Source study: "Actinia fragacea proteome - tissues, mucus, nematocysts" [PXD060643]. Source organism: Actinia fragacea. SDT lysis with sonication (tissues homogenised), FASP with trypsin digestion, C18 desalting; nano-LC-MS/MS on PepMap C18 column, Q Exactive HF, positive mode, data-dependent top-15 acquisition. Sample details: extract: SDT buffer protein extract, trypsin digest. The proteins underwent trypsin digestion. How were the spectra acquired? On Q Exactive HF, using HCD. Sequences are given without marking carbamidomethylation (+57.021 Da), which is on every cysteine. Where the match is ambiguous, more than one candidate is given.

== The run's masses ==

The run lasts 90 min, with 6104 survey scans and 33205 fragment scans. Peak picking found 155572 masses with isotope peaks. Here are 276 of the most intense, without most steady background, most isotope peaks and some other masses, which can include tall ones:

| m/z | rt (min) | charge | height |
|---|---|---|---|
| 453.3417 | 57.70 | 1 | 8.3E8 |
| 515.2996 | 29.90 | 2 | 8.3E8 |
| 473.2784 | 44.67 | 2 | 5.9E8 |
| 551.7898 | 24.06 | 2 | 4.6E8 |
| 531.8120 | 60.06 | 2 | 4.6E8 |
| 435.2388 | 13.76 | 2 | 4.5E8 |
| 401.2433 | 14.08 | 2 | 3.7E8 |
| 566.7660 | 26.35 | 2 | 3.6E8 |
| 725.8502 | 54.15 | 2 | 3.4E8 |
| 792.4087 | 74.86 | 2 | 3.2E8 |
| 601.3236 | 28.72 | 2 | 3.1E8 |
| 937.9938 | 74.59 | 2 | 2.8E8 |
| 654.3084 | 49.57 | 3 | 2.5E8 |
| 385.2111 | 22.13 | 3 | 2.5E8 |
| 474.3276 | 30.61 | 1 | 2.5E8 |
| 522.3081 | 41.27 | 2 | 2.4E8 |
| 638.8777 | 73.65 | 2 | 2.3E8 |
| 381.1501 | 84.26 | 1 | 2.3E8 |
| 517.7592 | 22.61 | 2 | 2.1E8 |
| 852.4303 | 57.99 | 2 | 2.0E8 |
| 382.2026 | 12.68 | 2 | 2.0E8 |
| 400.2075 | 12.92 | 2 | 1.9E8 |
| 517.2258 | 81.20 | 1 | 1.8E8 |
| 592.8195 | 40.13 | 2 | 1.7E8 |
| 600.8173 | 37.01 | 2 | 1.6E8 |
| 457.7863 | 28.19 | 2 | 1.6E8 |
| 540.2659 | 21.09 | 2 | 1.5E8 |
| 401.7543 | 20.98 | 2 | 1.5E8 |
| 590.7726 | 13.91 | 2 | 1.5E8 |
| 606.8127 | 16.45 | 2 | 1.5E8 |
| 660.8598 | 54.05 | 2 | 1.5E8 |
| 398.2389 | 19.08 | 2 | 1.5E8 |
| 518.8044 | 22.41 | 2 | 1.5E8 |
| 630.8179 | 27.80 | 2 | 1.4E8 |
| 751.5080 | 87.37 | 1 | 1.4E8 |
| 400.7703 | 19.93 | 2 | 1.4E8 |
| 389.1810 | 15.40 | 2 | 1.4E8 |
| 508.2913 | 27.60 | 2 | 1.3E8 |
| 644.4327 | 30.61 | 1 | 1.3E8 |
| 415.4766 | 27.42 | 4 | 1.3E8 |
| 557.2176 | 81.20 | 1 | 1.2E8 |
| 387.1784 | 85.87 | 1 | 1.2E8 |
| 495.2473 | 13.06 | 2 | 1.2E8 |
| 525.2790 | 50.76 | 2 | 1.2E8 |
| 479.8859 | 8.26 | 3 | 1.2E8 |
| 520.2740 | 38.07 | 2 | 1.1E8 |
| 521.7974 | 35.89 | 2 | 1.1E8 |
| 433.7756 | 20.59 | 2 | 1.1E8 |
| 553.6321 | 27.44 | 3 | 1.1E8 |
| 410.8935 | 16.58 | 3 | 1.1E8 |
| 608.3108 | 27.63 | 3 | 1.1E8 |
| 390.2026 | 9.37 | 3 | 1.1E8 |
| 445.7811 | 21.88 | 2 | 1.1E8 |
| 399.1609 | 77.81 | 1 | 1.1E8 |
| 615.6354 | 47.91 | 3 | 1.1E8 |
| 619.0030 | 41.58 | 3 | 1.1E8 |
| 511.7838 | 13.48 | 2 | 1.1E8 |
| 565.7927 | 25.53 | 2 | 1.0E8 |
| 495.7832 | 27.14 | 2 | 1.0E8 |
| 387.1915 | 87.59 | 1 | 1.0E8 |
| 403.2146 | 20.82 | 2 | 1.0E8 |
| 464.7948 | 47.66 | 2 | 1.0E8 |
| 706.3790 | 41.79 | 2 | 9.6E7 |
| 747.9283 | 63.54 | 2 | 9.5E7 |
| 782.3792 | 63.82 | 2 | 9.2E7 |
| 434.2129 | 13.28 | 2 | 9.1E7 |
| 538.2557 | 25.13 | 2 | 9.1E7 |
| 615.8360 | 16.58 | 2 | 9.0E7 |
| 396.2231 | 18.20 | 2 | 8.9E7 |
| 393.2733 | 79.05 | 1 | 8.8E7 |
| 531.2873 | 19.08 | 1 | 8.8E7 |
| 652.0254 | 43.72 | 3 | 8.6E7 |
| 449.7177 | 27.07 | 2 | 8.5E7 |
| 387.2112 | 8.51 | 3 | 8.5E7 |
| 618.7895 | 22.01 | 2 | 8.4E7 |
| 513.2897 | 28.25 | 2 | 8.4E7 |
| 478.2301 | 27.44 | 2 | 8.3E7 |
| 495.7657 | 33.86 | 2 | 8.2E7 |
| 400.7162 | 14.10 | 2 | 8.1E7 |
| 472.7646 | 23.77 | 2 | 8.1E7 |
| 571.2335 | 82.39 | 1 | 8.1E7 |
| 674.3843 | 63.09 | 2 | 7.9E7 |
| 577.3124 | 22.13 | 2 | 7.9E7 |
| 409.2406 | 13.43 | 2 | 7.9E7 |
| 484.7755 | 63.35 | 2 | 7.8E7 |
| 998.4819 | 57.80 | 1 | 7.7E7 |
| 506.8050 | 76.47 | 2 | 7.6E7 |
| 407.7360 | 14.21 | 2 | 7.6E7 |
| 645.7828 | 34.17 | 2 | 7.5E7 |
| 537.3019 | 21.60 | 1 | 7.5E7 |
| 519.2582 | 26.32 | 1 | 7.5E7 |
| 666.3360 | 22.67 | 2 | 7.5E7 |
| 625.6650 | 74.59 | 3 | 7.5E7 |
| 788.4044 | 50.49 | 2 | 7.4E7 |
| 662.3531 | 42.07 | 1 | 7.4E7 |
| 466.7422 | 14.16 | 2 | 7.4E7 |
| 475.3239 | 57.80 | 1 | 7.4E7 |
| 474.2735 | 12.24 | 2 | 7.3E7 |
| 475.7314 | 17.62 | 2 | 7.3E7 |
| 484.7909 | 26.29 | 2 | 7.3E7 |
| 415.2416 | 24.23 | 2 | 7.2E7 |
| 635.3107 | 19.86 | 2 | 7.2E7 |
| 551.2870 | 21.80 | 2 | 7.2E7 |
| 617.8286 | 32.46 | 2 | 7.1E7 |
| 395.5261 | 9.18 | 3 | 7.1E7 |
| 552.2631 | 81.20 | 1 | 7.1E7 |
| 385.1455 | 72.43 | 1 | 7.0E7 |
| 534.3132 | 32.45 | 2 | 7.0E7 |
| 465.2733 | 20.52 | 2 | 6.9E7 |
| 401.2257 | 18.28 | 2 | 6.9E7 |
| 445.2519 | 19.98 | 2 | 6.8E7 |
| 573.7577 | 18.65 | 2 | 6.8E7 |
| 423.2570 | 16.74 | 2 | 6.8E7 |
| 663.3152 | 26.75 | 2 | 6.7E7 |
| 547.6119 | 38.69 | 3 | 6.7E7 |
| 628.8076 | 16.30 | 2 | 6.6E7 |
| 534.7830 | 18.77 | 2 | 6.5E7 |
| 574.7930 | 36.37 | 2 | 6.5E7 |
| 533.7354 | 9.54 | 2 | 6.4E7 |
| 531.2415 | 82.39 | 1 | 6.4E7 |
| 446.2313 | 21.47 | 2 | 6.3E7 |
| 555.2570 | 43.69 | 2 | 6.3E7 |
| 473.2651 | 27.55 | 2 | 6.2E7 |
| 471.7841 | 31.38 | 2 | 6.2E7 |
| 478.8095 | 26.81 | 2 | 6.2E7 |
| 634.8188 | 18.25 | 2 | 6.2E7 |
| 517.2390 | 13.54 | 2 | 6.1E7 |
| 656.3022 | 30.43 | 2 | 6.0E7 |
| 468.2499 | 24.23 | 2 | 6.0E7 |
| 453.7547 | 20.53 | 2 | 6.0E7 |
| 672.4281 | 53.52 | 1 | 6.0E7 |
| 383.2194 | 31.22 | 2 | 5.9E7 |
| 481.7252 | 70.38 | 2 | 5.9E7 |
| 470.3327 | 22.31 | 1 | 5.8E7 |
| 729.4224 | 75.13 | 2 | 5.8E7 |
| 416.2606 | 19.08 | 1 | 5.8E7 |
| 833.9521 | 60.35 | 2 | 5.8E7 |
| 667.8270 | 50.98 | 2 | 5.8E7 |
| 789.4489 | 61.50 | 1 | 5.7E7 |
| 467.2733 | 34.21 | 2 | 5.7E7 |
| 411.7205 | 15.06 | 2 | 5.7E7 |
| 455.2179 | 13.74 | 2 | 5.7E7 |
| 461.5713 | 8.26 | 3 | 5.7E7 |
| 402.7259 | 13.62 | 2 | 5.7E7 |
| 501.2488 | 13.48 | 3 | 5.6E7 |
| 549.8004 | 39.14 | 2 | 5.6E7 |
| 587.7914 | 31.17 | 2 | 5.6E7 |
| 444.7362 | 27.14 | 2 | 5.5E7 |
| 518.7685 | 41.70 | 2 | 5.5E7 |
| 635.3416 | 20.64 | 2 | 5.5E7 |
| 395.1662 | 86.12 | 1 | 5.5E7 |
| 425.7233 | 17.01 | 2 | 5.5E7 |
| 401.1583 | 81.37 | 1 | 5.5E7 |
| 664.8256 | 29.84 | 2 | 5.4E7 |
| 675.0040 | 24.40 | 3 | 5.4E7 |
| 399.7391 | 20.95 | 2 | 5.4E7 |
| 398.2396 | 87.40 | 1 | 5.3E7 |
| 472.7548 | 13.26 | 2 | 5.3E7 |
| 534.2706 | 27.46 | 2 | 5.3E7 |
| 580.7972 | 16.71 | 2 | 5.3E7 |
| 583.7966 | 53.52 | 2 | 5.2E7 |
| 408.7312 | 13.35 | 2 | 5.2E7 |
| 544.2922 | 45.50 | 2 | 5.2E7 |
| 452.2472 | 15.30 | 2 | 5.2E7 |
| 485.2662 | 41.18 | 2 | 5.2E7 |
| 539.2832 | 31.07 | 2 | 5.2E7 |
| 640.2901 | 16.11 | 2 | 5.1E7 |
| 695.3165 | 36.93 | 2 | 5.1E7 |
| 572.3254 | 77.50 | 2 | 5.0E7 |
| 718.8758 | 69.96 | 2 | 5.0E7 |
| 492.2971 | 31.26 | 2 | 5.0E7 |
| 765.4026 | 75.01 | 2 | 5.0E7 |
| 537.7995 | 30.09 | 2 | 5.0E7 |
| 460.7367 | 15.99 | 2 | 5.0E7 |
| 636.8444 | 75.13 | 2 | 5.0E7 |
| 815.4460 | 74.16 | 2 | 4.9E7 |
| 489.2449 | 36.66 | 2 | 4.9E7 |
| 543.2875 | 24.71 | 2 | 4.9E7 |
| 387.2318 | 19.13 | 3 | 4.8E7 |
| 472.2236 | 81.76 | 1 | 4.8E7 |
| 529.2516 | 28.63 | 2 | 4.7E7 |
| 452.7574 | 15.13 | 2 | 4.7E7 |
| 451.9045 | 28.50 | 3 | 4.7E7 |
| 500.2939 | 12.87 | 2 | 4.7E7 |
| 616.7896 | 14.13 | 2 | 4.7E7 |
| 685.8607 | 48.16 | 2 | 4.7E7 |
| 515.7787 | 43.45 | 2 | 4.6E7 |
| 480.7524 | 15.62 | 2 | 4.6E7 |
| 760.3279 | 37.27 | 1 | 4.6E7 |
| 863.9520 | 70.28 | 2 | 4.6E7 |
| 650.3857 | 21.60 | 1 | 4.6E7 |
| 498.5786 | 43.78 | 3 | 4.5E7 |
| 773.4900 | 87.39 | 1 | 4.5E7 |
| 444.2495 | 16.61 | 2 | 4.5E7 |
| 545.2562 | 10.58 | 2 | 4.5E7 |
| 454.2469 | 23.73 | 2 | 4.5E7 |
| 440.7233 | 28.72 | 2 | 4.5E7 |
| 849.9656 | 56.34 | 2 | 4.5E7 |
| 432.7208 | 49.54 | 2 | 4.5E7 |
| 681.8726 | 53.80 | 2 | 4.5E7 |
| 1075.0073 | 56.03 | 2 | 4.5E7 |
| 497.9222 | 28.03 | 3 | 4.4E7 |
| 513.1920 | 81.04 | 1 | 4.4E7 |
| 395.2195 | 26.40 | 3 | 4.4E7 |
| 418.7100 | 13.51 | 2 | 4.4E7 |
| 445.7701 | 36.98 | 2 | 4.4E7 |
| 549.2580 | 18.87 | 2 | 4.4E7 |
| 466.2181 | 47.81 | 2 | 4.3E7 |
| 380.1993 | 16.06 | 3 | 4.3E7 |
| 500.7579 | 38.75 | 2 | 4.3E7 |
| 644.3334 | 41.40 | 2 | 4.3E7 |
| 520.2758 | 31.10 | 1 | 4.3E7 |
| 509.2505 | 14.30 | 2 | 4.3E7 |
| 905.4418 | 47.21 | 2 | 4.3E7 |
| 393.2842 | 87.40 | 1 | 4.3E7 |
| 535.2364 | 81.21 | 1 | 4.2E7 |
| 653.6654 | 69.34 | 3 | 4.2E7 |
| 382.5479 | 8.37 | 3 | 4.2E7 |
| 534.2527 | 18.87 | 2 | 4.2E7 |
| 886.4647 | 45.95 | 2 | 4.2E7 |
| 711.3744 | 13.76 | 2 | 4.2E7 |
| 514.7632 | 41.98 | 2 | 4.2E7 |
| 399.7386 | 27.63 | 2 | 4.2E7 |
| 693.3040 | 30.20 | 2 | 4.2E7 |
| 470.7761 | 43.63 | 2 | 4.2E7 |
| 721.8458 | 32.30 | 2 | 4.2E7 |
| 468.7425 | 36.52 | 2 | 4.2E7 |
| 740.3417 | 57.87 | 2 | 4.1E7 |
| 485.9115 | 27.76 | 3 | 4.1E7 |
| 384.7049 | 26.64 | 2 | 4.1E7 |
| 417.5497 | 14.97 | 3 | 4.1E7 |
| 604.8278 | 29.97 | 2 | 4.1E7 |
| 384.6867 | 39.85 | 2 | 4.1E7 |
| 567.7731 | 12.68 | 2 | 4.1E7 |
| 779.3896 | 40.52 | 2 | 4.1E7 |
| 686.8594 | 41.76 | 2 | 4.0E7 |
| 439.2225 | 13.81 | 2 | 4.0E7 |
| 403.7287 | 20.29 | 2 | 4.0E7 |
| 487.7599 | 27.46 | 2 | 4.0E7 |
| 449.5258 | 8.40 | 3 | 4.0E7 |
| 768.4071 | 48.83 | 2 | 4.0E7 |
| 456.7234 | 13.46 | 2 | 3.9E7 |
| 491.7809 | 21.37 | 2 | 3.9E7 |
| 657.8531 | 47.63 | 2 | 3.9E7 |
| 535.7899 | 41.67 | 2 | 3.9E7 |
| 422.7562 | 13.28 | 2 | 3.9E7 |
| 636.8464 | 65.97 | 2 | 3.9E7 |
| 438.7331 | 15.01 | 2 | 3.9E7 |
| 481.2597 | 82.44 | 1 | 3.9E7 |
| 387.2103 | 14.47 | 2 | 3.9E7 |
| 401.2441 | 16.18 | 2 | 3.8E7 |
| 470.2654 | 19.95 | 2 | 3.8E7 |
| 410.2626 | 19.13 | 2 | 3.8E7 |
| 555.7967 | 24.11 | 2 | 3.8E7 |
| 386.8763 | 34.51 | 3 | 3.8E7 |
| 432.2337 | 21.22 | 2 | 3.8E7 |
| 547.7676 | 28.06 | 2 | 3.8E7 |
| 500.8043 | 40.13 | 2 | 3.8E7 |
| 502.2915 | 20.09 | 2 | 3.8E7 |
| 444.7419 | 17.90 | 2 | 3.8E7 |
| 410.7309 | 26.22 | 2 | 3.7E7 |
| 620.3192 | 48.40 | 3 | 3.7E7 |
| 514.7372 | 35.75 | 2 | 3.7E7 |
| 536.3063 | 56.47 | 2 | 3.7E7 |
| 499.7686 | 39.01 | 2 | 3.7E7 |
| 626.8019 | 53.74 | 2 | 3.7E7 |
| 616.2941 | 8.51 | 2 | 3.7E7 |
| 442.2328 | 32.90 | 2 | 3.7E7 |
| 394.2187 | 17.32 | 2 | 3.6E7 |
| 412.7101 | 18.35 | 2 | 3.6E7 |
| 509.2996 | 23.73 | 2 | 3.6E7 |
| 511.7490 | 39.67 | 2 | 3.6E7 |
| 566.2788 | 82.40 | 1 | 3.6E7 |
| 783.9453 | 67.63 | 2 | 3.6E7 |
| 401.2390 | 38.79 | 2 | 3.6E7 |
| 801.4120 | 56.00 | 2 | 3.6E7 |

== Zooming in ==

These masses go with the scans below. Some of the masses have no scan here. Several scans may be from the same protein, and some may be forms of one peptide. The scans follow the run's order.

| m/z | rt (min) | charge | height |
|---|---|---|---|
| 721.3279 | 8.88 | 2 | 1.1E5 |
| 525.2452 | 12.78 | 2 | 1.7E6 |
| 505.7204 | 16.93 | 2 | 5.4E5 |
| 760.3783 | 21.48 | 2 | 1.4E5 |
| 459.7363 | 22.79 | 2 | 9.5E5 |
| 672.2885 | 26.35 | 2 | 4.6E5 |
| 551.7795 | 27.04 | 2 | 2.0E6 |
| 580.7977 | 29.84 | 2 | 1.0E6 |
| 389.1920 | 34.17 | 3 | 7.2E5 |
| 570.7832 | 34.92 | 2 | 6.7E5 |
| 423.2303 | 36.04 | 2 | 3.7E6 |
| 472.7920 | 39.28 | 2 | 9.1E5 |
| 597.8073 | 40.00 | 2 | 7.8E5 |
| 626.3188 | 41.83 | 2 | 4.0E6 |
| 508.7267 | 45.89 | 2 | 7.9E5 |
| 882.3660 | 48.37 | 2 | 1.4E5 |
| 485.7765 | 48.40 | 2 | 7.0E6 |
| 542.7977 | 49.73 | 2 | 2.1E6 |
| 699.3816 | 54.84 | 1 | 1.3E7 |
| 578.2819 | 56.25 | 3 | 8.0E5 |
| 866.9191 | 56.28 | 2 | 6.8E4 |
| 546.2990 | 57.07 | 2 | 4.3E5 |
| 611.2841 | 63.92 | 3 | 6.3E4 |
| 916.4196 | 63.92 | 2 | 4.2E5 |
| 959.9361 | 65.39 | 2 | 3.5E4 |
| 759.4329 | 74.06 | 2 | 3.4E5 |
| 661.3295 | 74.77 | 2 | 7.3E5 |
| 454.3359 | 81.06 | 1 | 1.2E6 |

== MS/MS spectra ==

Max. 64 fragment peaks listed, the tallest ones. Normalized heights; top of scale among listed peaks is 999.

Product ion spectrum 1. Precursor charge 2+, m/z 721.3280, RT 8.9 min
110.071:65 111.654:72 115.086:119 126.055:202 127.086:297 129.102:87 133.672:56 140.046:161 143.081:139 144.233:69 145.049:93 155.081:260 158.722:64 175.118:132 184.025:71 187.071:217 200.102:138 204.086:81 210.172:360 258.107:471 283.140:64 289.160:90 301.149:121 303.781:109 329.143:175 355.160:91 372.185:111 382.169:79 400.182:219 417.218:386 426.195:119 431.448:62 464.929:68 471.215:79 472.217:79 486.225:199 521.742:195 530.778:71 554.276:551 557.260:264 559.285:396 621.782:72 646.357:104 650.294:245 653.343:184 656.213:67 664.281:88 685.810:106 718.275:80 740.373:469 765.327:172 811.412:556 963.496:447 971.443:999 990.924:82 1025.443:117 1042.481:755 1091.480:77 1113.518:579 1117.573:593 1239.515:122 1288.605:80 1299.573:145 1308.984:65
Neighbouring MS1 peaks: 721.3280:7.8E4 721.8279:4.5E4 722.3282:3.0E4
Suggested sequence: unassigned

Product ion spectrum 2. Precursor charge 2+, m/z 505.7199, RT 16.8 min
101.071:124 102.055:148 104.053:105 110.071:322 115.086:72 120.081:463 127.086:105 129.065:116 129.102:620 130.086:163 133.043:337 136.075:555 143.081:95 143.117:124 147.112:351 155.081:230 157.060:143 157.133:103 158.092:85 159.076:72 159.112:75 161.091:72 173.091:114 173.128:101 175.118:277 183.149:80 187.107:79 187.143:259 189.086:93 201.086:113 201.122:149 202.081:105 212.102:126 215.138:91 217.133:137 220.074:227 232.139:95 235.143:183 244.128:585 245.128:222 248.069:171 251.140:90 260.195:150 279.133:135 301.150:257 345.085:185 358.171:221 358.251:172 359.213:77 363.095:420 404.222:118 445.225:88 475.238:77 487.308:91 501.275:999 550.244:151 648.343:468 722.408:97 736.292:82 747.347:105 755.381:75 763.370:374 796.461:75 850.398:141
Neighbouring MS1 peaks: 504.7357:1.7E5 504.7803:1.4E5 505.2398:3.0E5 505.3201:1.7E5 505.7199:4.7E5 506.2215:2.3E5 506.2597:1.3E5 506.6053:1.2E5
Suggested sequence: CSDFPAGTR
Confidence: near certain, 99%
Protein: Uncharacterized protein LOC116299648 (LOC116299648, A0A6P8IDF1, Actinia tenebrosa)
Annotation: imm F at 120.081, a1 at 133.043, y1-NH3 at 158.092, y1 at 175.118, a2 at 220.074, b2 at 248.069, y5++ at 251.140, b3-H2O at 345.085, b3 at 363.095, y4 at 404.222, y5 at 501.275, y6 at 648.343, y7 at 763.370, y8 at 850.398

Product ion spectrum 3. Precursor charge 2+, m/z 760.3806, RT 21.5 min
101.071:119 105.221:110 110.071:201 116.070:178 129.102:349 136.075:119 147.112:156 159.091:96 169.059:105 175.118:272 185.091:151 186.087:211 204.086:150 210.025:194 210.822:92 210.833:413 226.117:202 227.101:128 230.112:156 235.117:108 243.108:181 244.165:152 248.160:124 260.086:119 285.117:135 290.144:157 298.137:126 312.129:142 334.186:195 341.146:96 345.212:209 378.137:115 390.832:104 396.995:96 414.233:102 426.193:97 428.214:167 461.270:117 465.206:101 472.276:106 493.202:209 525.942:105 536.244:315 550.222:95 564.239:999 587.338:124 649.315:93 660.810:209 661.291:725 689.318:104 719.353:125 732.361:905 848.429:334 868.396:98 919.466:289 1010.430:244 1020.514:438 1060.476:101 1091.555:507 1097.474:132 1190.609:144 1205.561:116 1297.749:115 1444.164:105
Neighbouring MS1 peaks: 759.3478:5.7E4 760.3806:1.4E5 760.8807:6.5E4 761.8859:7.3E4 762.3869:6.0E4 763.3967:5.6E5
Suggested sequence: ANGSVATASSSEITPK
Confidence: near certain, 99%
Protein: Fascin (LOC116297236, A0A6P8I187, Actinia tenebrosa)
Annotation: y1-H2O at 129.102, y1 at 147.112, b2-NH3 at 169.059, b2 at 186.087, b3 at 243.108, y2 at 244.165, b4-H2O at 312.129, y3 at 345.212, y5 at 587.338, y8 at 848.429, y9 at 919.466, y10 at 1020.514, y11 at 1091.555, y12 at 1190.609

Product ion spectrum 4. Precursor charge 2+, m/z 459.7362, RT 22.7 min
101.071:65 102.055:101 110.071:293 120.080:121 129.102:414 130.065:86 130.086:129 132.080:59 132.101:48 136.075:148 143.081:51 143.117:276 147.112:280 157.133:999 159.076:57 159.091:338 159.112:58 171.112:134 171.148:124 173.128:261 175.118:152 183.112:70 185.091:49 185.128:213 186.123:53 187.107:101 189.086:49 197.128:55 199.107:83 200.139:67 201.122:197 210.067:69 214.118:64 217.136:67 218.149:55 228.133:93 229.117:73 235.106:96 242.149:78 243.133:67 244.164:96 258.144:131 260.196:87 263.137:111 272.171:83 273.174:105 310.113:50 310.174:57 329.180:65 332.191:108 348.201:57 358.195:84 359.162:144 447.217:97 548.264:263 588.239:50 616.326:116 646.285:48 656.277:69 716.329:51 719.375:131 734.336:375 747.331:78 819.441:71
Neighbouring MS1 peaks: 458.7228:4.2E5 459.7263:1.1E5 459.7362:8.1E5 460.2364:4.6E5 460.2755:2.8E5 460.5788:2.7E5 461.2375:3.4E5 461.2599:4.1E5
Suggested sequence: AIWTDNAK
Confidence: near certain, 99%
Protein: Eukaryotic translation initiation factor 4E-1A-like (LOC116296743, A0A6P8HZ20, Actinia tenebrosa)
Annotation: y1-H2O at 129.102, y1-NH3 at 130.086, y1 at 147.112, a2 at 157.133, imm W at 159.091, b2 at 185.128, y2-H2O at 200.139, y2-NH3 at 201.122, y2 at 218.149, y3 at 332.191, y6-NH3++ at 359.162, y4 at 447.217, y5 at 548.264, y6-H2O at 716.329, y6 at 734.336

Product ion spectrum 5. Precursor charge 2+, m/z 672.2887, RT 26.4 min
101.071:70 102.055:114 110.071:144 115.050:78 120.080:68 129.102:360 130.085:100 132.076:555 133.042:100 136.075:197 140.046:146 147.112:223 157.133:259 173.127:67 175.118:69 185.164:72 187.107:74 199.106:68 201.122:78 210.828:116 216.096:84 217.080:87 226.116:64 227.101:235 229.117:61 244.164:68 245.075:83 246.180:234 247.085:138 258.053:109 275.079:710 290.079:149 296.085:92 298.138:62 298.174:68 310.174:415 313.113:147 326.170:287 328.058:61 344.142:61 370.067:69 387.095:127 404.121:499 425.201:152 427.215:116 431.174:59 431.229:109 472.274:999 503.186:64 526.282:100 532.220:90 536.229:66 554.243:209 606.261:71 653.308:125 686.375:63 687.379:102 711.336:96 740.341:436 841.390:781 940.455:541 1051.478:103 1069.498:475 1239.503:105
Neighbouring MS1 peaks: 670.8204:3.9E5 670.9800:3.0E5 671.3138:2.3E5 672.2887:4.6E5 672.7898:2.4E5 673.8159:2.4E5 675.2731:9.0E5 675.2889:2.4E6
Suggested sequence: NCEVTSVEDYK
Confidence: near certain, 99%
Protein: Acidic leucine-rich nuclear phosphoprotein 32 family member B-like (LOC116288169, A0A6P8HDY6, Actinia tenebrosa)
Annotation: imm E at 102.055, y1-H2O at 129.102, y1-NH3 at 130.085, imm C(cam) at 133.042, imm Y at 136.075, y1 at 147.112, int(VT-CO) at 173.127, int(SV) at 187.107, int(VT) at 201.122, int(ED-CO) at 217.080, int(EV) at 229.117, int(ED) at 245.075, a2 at 247.085, b2-NH3 at 258.053, b2 at 275.079, int(CE) at 290.079, y2 at 310.174, int(VED) at 344.142, b3-NH3 at 387.095, b3 at 404.121, y3 at 425.201, int(SVED) at 431.174, b4 at 503.186, y4-H2O at 536.229, y4 at 554.243, y10-H2O++ at 606.261, y5 at 653.308, y6 at 740.341, y7 at 841.390, y8 at 940.455, y9 at 1069.498

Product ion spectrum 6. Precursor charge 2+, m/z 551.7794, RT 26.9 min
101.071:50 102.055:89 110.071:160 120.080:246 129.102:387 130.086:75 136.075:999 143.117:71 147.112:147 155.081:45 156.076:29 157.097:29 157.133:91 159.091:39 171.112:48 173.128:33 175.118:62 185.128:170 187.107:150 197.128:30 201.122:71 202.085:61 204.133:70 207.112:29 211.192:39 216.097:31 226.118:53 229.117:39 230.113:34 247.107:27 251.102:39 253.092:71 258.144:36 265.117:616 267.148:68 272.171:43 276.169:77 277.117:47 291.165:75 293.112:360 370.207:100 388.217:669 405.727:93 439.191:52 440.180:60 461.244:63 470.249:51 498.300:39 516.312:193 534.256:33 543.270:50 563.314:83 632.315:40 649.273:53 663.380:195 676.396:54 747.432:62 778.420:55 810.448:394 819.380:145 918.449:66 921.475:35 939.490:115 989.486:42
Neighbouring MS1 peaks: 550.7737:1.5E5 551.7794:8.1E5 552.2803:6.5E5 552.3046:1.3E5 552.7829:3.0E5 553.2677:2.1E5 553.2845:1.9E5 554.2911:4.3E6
Suggested sequence: YEFFKPSGK
Confidence: near certain, 99%
Protein: Uncharacterized protein LOC116299648 (LOC116299648, A0A6P8IDF1, Actinia tenebrosa)
Annotation: imm E at 102.055, imm F at 120.080, y1-H2O at 129.102, y1-NH3 at 130.086, imm Y at 136.075, y1 at 147.112, y2-NH3 at 187.107, y2 at 204.133, a2 at 265.117, int(FK) at 276.169, int(EF) at 277.117, y3 at 291.165, b2 at 293.112, y4-H2O at 370.207, y4 at 388.217, y7++ at 405.727, b3 at 440.180, y8-H2O++ at 461.244, y8++ at 470.249, y5-H2O at 498.300, y5 at 516.312, prec-NH3++ at 543.270, y6 at 663.380, y7 at 810.448, y8-H2O at 921.475, y8 at 939.490

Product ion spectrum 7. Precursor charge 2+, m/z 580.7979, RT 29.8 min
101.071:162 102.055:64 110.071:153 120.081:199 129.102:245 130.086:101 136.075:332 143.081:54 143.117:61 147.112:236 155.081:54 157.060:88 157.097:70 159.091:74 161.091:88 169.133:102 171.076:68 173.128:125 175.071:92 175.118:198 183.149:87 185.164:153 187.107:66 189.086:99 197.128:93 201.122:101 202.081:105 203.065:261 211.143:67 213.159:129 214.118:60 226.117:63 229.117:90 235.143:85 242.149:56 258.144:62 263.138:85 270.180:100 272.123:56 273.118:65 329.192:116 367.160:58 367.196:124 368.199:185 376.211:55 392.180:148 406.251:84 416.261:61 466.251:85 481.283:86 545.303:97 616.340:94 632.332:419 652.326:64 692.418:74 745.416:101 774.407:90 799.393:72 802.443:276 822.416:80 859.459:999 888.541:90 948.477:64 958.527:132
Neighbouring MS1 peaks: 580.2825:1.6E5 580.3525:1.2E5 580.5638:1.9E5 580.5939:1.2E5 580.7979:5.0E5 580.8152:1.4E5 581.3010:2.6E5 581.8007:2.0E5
Suggested sequence: SDVGGLSEQIR
Confidence: near certain, 99%
Protein: 26S proteasome regulatory subunit 10B (LOC116301653, A0A6P8IIH2, Actinia tenebrosa)
Annotation: imm Q at 101.071, imm E at 102.055, a2 at 175.071, y1 at 175.118, b2 at 203.065, int(VGG) at 214.118, int(GLS) at 258.144, int(DVG) at 272.123, y3 at 416.261, y4 at 545.303, y5 at 632.332, y6 at 745.416, y7 at 802.443, y8 at 859.459, y9 at 958.527

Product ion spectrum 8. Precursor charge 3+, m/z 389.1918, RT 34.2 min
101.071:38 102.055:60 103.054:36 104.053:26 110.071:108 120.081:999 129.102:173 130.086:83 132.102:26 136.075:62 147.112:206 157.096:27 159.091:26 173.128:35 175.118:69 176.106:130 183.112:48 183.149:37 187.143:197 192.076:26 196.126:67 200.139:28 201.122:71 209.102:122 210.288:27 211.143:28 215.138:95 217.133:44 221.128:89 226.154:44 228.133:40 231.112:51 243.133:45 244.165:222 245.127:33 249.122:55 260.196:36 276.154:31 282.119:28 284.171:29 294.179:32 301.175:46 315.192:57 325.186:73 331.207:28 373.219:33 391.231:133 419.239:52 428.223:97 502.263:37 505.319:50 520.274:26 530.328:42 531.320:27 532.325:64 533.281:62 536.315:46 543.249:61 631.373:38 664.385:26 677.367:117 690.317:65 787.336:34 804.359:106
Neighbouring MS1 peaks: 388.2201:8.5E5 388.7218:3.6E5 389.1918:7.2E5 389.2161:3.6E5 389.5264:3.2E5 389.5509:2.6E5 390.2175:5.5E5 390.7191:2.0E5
Suggested sequence: FTLNFDSGHK
Confidence: near certain, 99%
Protein: Uncharacterized protein LOC116290231 (LOC116290231, A0A6P8HK77, Actinia tenebrosa)
Annotation: imm H at 110.071, imm F at 120.081, y1-H2O at 129.102, y1-NH3 at 130.086, y1 at 147.112, int(TL-CO) at 187.143, int(LN-CO) at 200.139, int(TL) at 215.138, a2 at 221.128, int(LN) at 228.133, b2-H2O at 231.112, b2 at 249.122, int(SGH) at 282.119, y2 at 284.171, y4 at 428.223, y5 at 543.249, y6 at 690.317, y7-NH3 at 787.336, y7 at 804.359

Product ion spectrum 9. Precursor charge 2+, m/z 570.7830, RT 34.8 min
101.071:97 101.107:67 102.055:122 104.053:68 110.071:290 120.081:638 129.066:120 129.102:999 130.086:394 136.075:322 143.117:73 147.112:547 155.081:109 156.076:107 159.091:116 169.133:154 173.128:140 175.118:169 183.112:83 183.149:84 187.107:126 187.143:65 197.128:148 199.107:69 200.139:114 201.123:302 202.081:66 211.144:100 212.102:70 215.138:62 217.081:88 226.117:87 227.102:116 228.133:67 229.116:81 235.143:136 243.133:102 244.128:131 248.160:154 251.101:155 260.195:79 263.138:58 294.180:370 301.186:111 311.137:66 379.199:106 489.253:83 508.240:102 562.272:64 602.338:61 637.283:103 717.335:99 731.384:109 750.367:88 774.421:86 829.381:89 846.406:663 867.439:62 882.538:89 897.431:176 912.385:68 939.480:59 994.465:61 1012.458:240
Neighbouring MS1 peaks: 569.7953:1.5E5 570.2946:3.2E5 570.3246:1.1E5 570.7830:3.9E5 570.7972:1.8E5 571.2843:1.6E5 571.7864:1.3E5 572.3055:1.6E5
Suggested sequence: KDFLEEMTK
Confidence: near certain, 99%
Protein: TOM1-like protein 2 isoform X1 (LOC116306054, A0A6P8IXP1, Actinia tenebrosa)
Annotation: a1 at 101.107, imm E at 102.055, imm M at 104.053, imm F at 120.081, y1-H2O at 129.102, y1-NH3 at 130.086, y1 at 147.112, b2-H2O at 226.117, b2-NH3 at 227.102, b2 at 244.128, y2 at 248.160, y3 at 379.199, y4 at 508.240, prec-NH3++ at 562.272, y5 at 637.283, y6 at 750.367, y7 at 897.431, y8 at 1012.458

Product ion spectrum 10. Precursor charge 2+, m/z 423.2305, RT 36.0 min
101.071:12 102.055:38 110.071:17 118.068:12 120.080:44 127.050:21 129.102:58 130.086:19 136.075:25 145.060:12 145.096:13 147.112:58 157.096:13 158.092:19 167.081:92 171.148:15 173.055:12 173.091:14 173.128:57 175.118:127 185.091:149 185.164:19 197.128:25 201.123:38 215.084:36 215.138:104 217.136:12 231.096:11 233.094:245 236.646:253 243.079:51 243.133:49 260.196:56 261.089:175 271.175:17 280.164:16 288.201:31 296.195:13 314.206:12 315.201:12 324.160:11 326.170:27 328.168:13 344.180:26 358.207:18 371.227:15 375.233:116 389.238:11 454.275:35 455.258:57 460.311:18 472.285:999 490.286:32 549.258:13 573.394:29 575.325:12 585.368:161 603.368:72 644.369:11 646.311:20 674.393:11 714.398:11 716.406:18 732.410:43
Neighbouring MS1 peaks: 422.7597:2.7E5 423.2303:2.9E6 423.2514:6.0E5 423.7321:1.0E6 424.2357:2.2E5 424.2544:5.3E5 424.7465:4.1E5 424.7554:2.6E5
Suggested sequence: EMIPSLR
Confidence: near certain, 99%
Protein: Acidic leucine-rich nuclear phosphoprotein 32 family member B-like (LOC116288169, A0A6P8HDY6, Actinia tenebrosa)
Annotation: a1 at 102.055, int(PS-CO) at 157.096, y1-NH3 at 158.092, int(PS-H2O) at 167.081, int(SL-CO) at 173.128, y1 at 175.118, int(PS) at 185.091, int(SL) at 201.123, a2 at 233.094, y4++ at 236.646, b2-H2O at 243.079, b2 at 261.089, y2-NH3 at 271.175, y2 at 288.201, y3-NH3 at 358.207, y3 at 375.233, y4-H2O at 454.275, y4-NH3 at 455.258, y4 at 472.285, y5 at 585.368, y6 at 716.406

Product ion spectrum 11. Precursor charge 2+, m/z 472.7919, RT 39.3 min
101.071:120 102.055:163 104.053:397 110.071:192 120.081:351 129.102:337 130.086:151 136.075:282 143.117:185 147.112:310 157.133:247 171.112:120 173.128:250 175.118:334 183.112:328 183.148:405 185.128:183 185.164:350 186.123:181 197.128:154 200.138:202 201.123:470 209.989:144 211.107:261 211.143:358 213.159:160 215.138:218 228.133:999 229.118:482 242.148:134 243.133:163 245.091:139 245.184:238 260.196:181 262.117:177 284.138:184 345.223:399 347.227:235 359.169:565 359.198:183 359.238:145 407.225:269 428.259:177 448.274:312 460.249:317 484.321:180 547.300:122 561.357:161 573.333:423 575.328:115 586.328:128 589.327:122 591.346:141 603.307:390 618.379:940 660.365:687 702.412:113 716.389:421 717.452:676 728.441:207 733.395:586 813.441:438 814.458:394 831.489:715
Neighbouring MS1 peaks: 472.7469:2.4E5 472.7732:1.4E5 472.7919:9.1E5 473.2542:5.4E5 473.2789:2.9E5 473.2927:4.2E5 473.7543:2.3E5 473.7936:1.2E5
Suggested sequence: INVGLTSLK
Confidence: near certain, 99%
Protein: Acidic leucine-rich nuclear phosphoprotein 32 family member B-like (LOC116288169, A0A6P8HDY6, Actinia tenebrosa)
Annotation: y1-H2O at 129.102, y1-NH3 at 130.086, y1 at 147.112, a2 at 200.138, b2-NH3 at 211.107, b2 at 228.133, y2 at 260.196, y3 at 347.227, y4 at 448.274, y5 at 561.357, y6 at 618.379, y7 at 717.452, y8-NH3 at 814.458, y8 at 831.489

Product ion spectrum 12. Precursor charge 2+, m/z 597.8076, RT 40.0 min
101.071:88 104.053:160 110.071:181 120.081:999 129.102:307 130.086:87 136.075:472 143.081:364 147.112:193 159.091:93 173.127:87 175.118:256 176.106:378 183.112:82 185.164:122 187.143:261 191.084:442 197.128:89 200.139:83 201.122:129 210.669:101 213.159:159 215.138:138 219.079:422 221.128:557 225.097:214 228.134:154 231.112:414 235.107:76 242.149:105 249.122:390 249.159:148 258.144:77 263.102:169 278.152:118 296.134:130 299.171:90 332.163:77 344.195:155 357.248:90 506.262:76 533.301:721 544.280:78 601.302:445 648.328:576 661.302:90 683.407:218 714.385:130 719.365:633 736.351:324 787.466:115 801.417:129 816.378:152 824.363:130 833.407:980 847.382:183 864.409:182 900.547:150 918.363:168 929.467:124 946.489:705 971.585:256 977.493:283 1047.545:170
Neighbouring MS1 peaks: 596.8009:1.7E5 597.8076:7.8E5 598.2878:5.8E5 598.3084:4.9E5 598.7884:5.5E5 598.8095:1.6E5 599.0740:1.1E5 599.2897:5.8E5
Suggested sequence: FTLNADGTSLR
Confidence: near certain, 99%
Protein: Fascin (LOC116297236, A0A6P8I187, Actinia tenebrosa)
Annotation: imm F at 120.081, int(SL-CO) at 173.127, y1 at 175.118, int(SL-H2O) at 183.112, int(TL-CO) at 187.143, int(TL-H2O) at 197.128, int(LN-CO) at 200.139, int(SL) at 201.122, int(TL) at 215.138, a2 at 221.128, int(LN) at 228.134, b2-H2O at 231.112, b2 at 249.122, int(LNA) at 299.171, b3-H2O at 344.195, y5 at 533.301, y6 at 648.328, y7 at 719.365, y8-NH3 at 816.378, y8 at 833.407, y9-NH3 at 929.467, y9 at 946.489, y10 at 1047.545

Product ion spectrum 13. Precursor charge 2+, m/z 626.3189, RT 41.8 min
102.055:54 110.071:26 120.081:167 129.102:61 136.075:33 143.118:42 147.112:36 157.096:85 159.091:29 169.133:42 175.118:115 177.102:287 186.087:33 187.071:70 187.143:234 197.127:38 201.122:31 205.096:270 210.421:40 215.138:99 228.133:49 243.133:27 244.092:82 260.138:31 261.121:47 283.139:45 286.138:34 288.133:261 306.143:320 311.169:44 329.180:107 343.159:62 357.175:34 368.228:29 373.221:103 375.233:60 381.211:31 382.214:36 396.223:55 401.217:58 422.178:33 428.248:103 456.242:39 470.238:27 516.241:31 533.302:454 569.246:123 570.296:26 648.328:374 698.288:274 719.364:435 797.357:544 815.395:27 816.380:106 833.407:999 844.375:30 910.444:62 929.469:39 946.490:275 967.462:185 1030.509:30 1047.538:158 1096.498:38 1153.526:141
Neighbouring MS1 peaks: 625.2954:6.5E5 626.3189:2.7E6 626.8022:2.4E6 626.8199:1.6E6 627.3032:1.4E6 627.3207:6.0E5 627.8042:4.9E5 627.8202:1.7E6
Relative to scan 12, the neutral mass is about 57.02 Da heavier. Recurring here: that scan's y1, y5, y6, y7, y8, y9 and y10. Shifted by that mass: that scan's b2 to 306.143 (b3 here).
Suggested sequence: GFTLNADGTSLR
Confidence: near certain, 99%
Protein: Fascin (LOC116297236, A0A6P8I187, Actinia tenebrosa)
Annotation: imm F at 120.081, y1 at 175.118, a2 at 177.102, int(NA) at 186.087, int(AD) at 187.071, int(TL-CO) at 187.143, int(TL-H2O) at 197.127, int(SL) at 201.122, b2 at 205.096, int(TL) at 215.138, int(LN) at 228.133, int(ADG) at 244.092, b3-H2O at 288.133, b3 at 306.143, int(TLN-H2O) at 311.169, int(TLN) at 329.180, y3 at 375.233, b4-H2O at 401.217, b5-NH3 at 516.241, y5 at 533.302, y6 at 648.328, y7 at 719.364, y8-H2O at 815.395, y8-NH3 at 816.380, y8 at 833.407, y9-NH3 at 929.469, y9 at 946.490, y10-NH3 at 1030.509, y10 at 1047.538

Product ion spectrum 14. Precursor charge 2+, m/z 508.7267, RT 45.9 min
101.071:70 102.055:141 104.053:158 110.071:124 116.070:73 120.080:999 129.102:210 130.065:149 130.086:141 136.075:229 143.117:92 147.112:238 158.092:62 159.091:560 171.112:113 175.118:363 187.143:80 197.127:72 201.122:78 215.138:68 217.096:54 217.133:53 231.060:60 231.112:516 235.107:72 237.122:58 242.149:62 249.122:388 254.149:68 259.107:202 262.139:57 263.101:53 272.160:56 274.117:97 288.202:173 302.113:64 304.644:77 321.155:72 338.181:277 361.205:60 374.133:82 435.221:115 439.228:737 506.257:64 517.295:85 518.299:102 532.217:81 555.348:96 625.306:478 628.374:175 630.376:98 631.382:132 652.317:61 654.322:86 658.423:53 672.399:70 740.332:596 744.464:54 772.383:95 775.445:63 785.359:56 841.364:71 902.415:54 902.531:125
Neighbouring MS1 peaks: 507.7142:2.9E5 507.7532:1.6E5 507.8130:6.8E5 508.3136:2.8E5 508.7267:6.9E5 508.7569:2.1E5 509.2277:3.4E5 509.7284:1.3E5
Suggested sequence: EFDWTYR
Confidence: near certain, 98%
Protein: Uncharacterized protein LOC116299648 (LOC116299648, A0A6P8IDF1, Actinia tenebrosa)
Annotation: a1 at 102.055, imm F at 120.080, imm Y at 136.075, y1-NH3 at 158.092, imm W at 159.091, y1 at 175.118, int(FD-CO) at 235.107, a2 at 249.122, b2-H2O at 259.107, int(FD) at 263.101, int(DW-CO) at 274.117, int(DW) at 302.113, y4-NH3++ at 304.644, y2-NH3 at 321.155, y2 at 338.181, b3-H2O at 374.133, y3 at 439.228, y4 at 625.306, y5 at 740.332

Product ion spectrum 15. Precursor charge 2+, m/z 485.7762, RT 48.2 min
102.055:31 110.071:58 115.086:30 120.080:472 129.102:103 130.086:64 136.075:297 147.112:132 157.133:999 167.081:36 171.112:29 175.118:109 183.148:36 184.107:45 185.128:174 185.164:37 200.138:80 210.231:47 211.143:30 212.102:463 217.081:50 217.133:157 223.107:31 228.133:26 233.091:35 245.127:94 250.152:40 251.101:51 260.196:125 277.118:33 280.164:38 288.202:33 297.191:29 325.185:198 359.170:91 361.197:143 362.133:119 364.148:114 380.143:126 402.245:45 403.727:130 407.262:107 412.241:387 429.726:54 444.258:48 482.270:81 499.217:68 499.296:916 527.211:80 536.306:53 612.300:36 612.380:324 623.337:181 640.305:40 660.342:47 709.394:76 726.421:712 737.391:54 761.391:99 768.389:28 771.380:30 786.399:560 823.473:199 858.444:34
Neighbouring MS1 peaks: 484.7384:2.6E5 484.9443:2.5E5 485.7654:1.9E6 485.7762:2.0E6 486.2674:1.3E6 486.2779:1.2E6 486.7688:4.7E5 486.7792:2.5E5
Suggested sequence: FPNLPNLR
Confidence: near certain, 99%
Protein: Acidic leucine-rich nuclear phosphoprotein 32 family member B-like (LOC116288169, A0A6P8HDY6, Actinia tenebrosa)
Annotation: imm F at 120.080, y1 at 175.118, int(LP-CO) at 183.148, int(PN-CO) at 184.107, int(NL-CO) at 200.138, int(LP) at 211.143, int(PN) at 212.102, a2 at 217.133, int(NL) at 228.133, b2 at 245.127, y4++ at 250.152, y2 at 288.202, int(PNL) at 325.185, b3 at 359.170, y3 at 402.245, y7-NH3++ at 403.727, y7++ at 412.241, y4-NH3 at 482.270, y4 at 499.296, y5 at 612.380, y6-NH3 at 709.394, y6 at 726.421, y7 at 823.473

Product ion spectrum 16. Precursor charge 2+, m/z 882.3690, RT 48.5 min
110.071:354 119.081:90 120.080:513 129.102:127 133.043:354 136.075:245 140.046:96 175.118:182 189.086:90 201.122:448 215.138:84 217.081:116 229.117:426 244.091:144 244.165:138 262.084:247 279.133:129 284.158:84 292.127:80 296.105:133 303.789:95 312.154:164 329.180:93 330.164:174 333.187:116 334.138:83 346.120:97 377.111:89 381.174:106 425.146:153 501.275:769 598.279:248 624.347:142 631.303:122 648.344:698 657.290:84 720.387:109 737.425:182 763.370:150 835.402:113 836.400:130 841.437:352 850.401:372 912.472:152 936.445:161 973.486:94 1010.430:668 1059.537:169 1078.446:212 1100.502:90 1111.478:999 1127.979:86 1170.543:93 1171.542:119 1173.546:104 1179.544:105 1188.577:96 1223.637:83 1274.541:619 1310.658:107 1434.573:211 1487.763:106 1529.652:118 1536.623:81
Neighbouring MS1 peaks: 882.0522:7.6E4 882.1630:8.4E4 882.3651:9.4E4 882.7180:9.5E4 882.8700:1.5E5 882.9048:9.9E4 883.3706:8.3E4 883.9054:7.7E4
Relative to scan 2, the neutral mass is about 753.30 Da heavier. Recurring here: that scan's y1, y5, y6, y7 and y8.
Suggested sequence: N(deam)LTCYTCSDFPAGTR
Confidence: near certain, 98%
Protein: Uncharacterized protein LOC116299648 (LOC116299648, A0A6P8IDF1, Actinia tenebrosa)
Annotation: imm F at 120.080, imm C(cam) at 133.043, imm Y at 136.075, y1 at 175.118, a2 at 201.122, int(LT) at 215.138, b2 at 229.117, int(TC) at 262.084, b3-H2O at 312.154, b3 at 330.164, y3 at 333.187, int(TCY) at 425.146, y5 at 501.275, y6 at 648.344, y7 at 763.370, y8 at 850.401, y9 at 1010.430, y10 at 1111.478, y11 at 1274.541, y12 at 1434.573

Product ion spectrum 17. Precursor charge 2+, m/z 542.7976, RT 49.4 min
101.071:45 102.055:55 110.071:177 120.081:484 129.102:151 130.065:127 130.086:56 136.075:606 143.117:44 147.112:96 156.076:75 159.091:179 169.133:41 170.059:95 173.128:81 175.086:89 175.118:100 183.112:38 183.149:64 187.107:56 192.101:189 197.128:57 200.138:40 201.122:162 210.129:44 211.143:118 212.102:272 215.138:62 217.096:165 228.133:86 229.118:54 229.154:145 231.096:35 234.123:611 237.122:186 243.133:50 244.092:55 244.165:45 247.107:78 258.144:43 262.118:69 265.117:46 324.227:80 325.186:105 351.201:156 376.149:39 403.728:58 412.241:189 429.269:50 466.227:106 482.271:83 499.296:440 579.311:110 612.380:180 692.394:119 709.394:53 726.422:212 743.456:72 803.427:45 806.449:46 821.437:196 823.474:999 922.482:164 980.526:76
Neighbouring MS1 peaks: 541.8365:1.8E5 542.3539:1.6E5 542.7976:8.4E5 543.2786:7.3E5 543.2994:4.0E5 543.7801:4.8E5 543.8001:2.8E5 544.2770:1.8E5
Relative to scan 15, the neutral mass is about 114.04 Da heavier. Recurring here: scan 15's y1, y4, y5, y6, y7 and y7++.
Suggested sequence: NFPNLPNLR
Confidence: near certain, 99%
Protein: Acidic leucine-rich nuclear phosphoprotein 32 family member B-like (LOC116288169, A0A6P8HDY6, Actinia tenebrosa)
Annotation: imm F at 120.081, y1 at 175.118, a2 at 234.123, b2 at 262.118, int(PNL) at 325.186, y7-NH3++ at 403.728, y7++ at 412.241, y4-NH3 at 482.271, y4 at 499.296, y5 at 612.380, y6-NH3 at 709.394, y6 at 726.422, y7-NH3 at 806.449, y7 at 823.474

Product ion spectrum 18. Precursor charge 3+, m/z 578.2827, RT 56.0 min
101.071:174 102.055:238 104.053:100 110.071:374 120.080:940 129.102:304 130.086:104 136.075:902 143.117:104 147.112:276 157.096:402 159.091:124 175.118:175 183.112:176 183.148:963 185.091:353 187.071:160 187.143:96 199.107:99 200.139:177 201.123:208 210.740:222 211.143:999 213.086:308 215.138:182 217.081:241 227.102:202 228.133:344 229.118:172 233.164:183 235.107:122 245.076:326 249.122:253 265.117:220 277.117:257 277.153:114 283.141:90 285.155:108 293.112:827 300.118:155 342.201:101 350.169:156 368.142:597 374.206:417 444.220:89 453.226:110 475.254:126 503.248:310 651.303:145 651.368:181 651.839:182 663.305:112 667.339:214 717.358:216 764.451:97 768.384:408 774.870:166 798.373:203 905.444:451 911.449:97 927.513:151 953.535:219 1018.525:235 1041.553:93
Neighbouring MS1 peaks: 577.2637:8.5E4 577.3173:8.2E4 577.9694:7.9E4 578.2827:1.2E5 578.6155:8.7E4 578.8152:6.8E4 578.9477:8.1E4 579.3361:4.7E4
Suggested sequence: SPDMGNILHTYESLR
Confidence: near certain, 99%
Protein: TOM1-like protein 2 isoform X1 (LOC116306054, A0A6P8IXP1, Actinia tenebrosa)
Annotation: imm E at 102.055, imm M at 104.053, imm H at 110.071, imm Y at 136.075, a2 at 157.096, y1 at 175.118, b2 at 185.091, int(GNI) at 285.155, b3 at 300.118, y7-H2O++ at 444.220, y7++ at 453.226, y11++ at 651.839, y5 at 667.339, y12++ at 717.358, y6 at 768.384, y13++ at 774.870, y7 at 905.444, y8 at 1018.525

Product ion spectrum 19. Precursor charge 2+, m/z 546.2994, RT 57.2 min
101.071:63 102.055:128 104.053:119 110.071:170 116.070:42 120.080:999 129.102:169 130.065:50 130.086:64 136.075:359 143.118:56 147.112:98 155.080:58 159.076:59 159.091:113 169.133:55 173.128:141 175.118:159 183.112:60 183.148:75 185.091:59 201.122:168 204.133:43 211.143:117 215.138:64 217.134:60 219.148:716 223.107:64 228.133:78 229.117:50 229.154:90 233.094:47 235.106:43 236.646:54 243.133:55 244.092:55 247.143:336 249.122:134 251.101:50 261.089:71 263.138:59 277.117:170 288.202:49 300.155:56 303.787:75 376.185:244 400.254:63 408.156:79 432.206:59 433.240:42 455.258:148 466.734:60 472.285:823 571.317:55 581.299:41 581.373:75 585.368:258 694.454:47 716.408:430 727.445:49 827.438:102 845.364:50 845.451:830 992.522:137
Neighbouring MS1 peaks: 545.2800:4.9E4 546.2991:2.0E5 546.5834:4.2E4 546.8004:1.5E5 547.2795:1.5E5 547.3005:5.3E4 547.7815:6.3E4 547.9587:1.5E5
Relative to scan 10, the neutral mass is about 246.14 Da heavier. The peaks in common include scan 10's y1, y2, y4, y4++, y5 and y6.
Suggested sequence: VFEMIPSLR
Confidence: near certain, 99%
Protein: Acidic leucine-rich nuclear phosphoprotein 32 family member B-like (LOC116288169, A0A6P8HDY6, Actinia tenebrosa)
Annotation: imm E at 102.055, imm M at 104.053, imm F at 120.080, int(SL-CO) at 173.128, y1 at 175.118, int(SL-H2O) at 183.112, int(IP-CO) at 183.148, int(PS) at 185.091, int(SL) at 201.122, int(IP) at 211.143, a2 at 219.148, y4-NH3++ at 228.133, int(EM-CO) at 233.094, y4++ at 236.646, b2 at 247.143, int(FE-CO) at 249.122, int(EM) at 261.089, int(FE) at 277.117, y2 at 288.202, b3 at 376.185, int(FEM) at 408.156, y4-NH3 at 455.258, y4 at 472.285, y5 at 585.368, y6 at 716.408, y7-H2O at 827.438, y7 at 845.451, y8 at 992.522

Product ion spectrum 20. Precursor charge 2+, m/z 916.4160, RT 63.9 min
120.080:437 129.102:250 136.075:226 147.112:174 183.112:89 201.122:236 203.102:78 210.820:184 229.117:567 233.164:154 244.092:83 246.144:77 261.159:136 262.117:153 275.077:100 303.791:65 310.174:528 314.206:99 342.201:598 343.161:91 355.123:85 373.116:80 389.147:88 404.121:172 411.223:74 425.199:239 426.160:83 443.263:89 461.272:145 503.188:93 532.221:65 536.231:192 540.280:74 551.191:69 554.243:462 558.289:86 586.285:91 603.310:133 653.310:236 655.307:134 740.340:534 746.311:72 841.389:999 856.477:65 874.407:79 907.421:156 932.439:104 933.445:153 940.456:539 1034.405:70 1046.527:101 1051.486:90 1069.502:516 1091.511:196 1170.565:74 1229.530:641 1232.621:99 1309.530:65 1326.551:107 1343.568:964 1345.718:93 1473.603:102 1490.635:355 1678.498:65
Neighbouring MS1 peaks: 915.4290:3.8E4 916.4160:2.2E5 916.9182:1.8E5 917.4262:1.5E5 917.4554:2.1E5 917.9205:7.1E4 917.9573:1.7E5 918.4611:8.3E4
Relative to scan 5, this peptide measures about 488.25 Da heavier. Shared peaks include scan 5's y2, y3, y4, y5, y6, y7, y8 and y9.
Suggested sequence: LDLFNCEVTSVEDYK
Confidence: very likely, 90%
Protein: Acidic leucine-rich nuclear phosphoprotein 32 family member B-like (LOC116288169, A0A6P8HDY6, Actinia tenebrosa)
Annotation: imm F at 120.080, y1-H2O at 129.102, imm Y at 136.075, y1 at 147.112, a2 at 201.122, b2 at 229.117, int(LF-CO) at 233.164, int(LF) at 261.159, int(FN) at 262.117, int(NC) at 275.077, y2 at 310.174, a3 at 314.206, b3 at 342.201, int(CEV) at 389.147, int(NCE) at 404.121, y3 at 425.199, int(NCEV) at 503.188, y4-H2O at 536.231, int(FNCE) at 551.191, y4 at 554.243, b5-NH3 at 586.285, b5 at 603.310, y5 at 653.310, y6 at 740.340, b6-NH3 at 746.311, y7 at 841.389, prec-H2O++ at 907.421, y8 at 940.456, y9-H2O at 1051.486, y9 at 1069.502, y10 at 1229.530, y11-NH3 at 1326.551, y11 at 1343.568, y12-NH3 at 1473.603, y12 at 1490.635

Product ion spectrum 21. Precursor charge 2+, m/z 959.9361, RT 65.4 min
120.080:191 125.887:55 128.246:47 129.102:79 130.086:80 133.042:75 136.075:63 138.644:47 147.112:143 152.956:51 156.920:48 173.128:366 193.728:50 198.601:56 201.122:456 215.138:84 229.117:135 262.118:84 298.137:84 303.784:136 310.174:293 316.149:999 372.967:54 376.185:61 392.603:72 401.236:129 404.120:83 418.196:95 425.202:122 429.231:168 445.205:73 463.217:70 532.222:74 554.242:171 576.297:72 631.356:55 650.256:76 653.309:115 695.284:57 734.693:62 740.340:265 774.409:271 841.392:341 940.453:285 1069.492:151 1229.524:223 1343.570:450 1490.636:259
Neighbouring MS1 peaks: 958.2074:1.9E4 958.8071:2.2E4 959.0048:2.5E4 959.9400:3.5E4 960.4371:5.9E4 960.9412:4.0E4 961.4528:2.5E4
Against scan 20, the neutral mass is about 87.04 Da heavier. The peaks in common include scan 20's y5, y6, y7, y8, y9, y10, y11 and y12. Shifted by that mass: that scan's b2 to 316.149 (b3 here), b3 to 429.231 (b4 here).
Suggested sequence: SLDLFNCEVTSVEDYK
Confidence: near certain, 99%
Protein: Acidic leucine-rich nuclear phosphoprotein 32 family member B-like (LOC116288169, A0A6P8HDY6, Actinia tenebrosa)
Annotation: imm F at 120.080, y1-H2O at 129.102, y1-NH3 at 130.086, imm C(cam) at 133.042, imm Y at 136.075, y1 at 147.112, a2 at 173.128, b2 at 201.122, int(LD) at 229.117, int(FN) at 262.118, b3-H2O at 298.137, y2 at 310.174, b3 at 316.149, int(DLF) at 376.185, a4 at 401.236, int(NCE) at 404.120, y3 at 425.202, b4 at 429.231, y4 at 554.242, b5 at 576.297, y5 at 653.309, y6 at 740.340, y7 at 841.392, y8 at 940.453, y9 at 1069.492, y10 at 1229.524, y11 at 1343.570, y12 at 1490.636

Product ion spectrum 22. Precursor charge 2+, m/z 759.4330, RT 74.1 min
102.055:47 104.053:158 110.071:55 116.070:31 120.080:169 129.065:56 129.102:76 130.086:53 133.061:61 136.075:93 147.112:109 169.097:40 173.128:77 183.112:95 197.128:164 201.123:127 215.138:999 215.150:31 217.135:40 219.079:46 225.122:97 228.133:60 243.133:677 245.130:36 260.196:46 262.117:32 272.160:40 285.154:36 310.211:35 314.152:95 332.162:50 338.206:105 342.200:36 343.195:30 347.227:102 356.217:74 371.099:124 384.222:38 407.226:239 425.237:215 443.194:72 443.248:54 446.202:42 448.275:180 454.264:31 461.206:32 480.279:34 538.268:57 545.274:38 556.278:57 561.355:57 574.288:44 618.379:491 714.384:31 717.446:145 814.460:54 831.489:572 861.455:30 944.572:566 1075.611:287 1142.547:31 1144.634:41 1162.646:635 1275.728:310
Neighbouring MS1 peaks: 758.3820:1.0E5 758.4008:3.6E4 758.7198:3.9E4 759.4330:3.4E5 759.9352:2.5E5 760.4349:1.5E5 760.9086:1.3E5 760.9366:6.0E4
Against scan 11, this peptide measures about 573.28 Da heavier. Recurring here: scan 11's y1, y2, y3, y4, y5, y6, y7 and y8.
Suggested sequence: EILSMINVGLTSLK
Confidence: near certain, 99%
Protein: Acidic leucine-rich nuclear phosphoprotein 32 family member B-like (LOC116288169, A0A6P8HDY6, Actinia tenebrosa)
Annotation: a1 at 102.055, imm M at 104.053, y1-H2O at 129.102, y1-NH3 at 130.086, y1 at 147.112, int(LS-CO) at 173.128, int(LS-H2O) at 183.112, int(LS) at 201.123, a2 at 215.138, int(MI-CO) at 217.135, int(SM) at 219.079, b2-H2O at 225.122, int(IN) at 228.133, b2 at 243.133, int(MI) at 245.130, y2 at 260.196, int(GLT) at 272.160, int(LSM-H2O) at 314.152, int(LSM) at 332.162, b3-H2O at 338.206, y3 at 347.227, b3 at 356.217, int(INVG) at 384.222, b4-H2O at 425.237, b4 at 443.248, int(SMIN) at 446.202, y4 at 448.275, b5-H2O at 556.278, y5 at 561.355, b5 at 574.288, y6 at 618.379, y7 at 717.446, y8-NH3 at 814.460, y8 at 831.489, y9 at 944.572, y10 at 1075.611, y11-H2O at 1144.634, y11 at 1162.646, y12 at 1275.728

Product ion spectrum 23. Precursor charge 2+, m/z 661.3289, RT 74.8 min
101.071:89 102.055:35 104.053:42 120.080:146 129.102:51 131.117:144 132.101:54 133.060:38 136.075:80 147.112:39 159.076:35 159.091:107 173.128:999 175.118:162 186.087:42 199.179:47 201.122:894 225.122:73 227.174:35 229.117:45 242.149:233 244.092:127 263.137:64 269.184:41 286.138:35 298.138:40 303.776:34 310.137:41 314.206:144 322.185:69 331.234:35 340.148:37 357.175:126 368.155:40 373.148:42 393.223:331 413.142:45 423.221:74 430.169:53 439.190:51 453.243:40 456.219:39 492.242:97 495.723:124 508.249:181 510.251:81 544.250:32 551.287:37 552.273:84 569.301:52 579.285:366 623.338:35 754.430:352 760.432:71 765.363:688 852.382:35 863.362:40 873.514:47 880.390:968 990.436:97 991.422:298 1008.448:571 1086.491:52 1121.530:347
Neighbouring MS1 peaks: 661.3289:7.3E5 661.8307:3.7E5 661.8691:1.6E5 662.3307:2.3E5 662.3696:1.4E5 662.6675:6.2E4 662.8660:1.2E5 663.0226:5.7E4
Suggested sequence: SLLQDWADAFR
Confidence: near certain, 99%
Protein: TOM1-like protein 2 isoform X1 (LOC116306054, A0A6P8IXP1, Actinia tenebrosa)
Annotation: imm Q at 101.071, imm F at 120.080, imm W at 159.091, a2 at 173.128, y1 at 175.118, int(LL-CO) at 199.179, b2 at 201.122, int(LL) at 227.174, int(LQ) at 242.149, int(QD) at 244.092, b3 at 314.206, y2 at 322.185, int(LQD) at 357.175, int(DWA) at 373.148, y3 at 393.223, int(QDW) at 430.169, y8-H2O++ at 495.723, y4 at 508.249, y5 at 579.285, y6 at 765.363, y7-NH3 at 863.362, y7 at 880.390, y8-H2O at 990.436, y8-NH3 at 991.422, y8 at 1008.448, y9 at 1121.530

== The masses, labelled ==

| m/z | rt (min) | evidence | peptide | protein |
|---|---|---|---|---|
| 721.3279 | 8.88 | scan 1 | not assigned | - |
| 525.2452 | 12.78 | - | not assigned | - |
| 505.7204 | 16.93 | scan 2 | CSDFPAGTR | Uncharacterized protein LOC116299648 (A0A6P8IDF1) |
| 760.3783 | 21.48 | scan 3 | ANGSVATASSSEITPK | Fascin (A0A6P8I187) |
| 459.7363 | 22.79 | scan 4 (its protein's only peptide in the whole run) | AIWTDNAK | Eukaryotic translation initiation factor 4E-1A-like (A0A6P8HZ20) (rests on one peptide) |
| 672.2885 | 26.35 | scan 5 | NCEVTSVEDYK | Acidic leucine-rich nuclear phosphoprotein 32 family member B-like (A0A6P8HDY6) |
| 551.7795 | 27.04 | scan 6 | YEFFKPSGK | Uncharacterized protein LOC116299648 (A0A6P8IDF1) |
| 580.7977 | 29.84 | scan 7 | SDVGGLSEQIR | 26S proteasome regulatory subunit 10B (A0A6P8IIH2) |
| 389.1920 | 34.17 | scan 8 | FTLNFDSGHK | Uncharacterized protein LOC116290231 (A0A6P8HK77) |
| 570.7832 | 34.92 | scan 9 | KDFLEEMTK | TOM1-like protein 2 isoform X1 (A0A6P8IXP1) |
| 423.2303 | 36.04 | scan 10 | EMIPSLR | Acidic leucine-rich nuclear phosphoprotein 32 family member B-like (A0A6P8HDY6) |
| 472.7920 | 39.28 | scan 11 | INVGLTSLK | Acidic leucine-rich nuclear phosphoprotein 32 family member B-like (A0A6P8HDY6) |
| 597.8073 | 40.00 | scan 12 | FTLNADGTSLR | Fascin (A0A6P8I187) |
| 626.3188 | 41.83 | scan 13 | GFTLNADGTSLR | Fascin (A0A6P8I187) |
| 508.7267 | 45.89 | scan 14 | EFDWTYR | Uncharacterized protein LOC116299648 (A0A6P8IDF1) |
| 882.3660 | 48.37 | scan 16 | N(deam)LTCYTCSDFPAGTR | Uncharacterized protein LOC116299648 (A0A6P8IDF1) |
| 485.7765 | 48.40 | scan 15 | FPNLPNLR | Acidic leucine-rich nuclear phosphoprotein 32 family member B-like (A0A6P8HDY6) |
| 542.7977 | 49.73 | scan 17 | NFPNLPNLR | Acidic leucine-rich nuclear phosphoprotein 32 family member B-like (A0A6P8HDY6) |
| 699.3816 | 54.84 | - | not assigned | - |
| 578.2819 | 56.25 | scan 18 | SPDMGNILHTYESLR | TOM1-like protein 2 isoform X1 (A0A6P8IXP1) |
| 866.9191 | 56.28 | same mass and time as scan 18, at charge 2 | SPDMGNILHTYESLR | TOM1-like protein 2 isoform X1 (A0A6P8IXP1) |
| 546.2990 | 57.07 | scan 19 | VFEMIPSLR | Acidic leucine-rich nuclear phosphoprotein 32 family member B-like (A0A6P8HDY6) |
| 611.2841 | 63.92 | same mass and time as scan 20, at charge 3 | LDLFNCEVTSVEDYK | Acidic leucine-rich nuclear phosphoprotein 32 family member B-like (A0A6P8HDY6) |
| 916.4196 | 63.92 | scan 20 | LDLFNCEVTSVEDYK | Acidic leucine-rich nuclear phosphoprotein 32 family member B-like (A0A6P8HDY6) |
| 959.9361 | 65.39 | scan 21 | SLDLFNCEVTSVEDYK | Acidic leucine-rich nuclear phosphoprotein 32 family member B-like (A0A6P8HDY6) |
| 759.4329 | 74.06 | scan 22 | EILSMINVGLTSLK | Acidic leucine-rich nuclear phosphoprotein 32 family member B-like (A0A6P8HDY6) |
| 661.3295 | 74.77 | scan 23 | SLLQDWADAFR | TOM1-like protein 2 isoform X1 (A0A6P8IXP1) |
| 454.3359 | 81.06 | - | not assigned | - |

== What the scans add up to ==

- Scans 2, 6, 14 and 16: 4 peptides of Uncharacterized protein LOC116299648 (LOC116299648, A0A6P8IDF1, Actinia tenebrosa). These scans cover residues 72-95 and 143-149 of its 235 residues.
- Scans 3, 12 and 13: 3 peptides of Fascin (LOC116297236, A0A6P8I187, Actinia tenebrosa). These scans cover residues 25-36 and 302-317 of its 479 residues.
- Scans 5, 10, 11, 15, 17, 19, 20, 21 and 22: 9 peptides of Acidic leucine-rich nuclear phosphoprotein 32 family member B-like (LOC116288169, A0A6P8HDY6, Actinia tenebrosa). These scans cover residues 41-63, 112-127 and 130-138 of its 299 residues.
- Scans 9, 18 and 23: 3 peptides of TOM1-like protein 2 isoform X1 (LOC116306054, A0A6P8IXP1, Actinia tenebrosa). These scans cover residues 93-101, 119-129 and 131-145 of its 553 residues.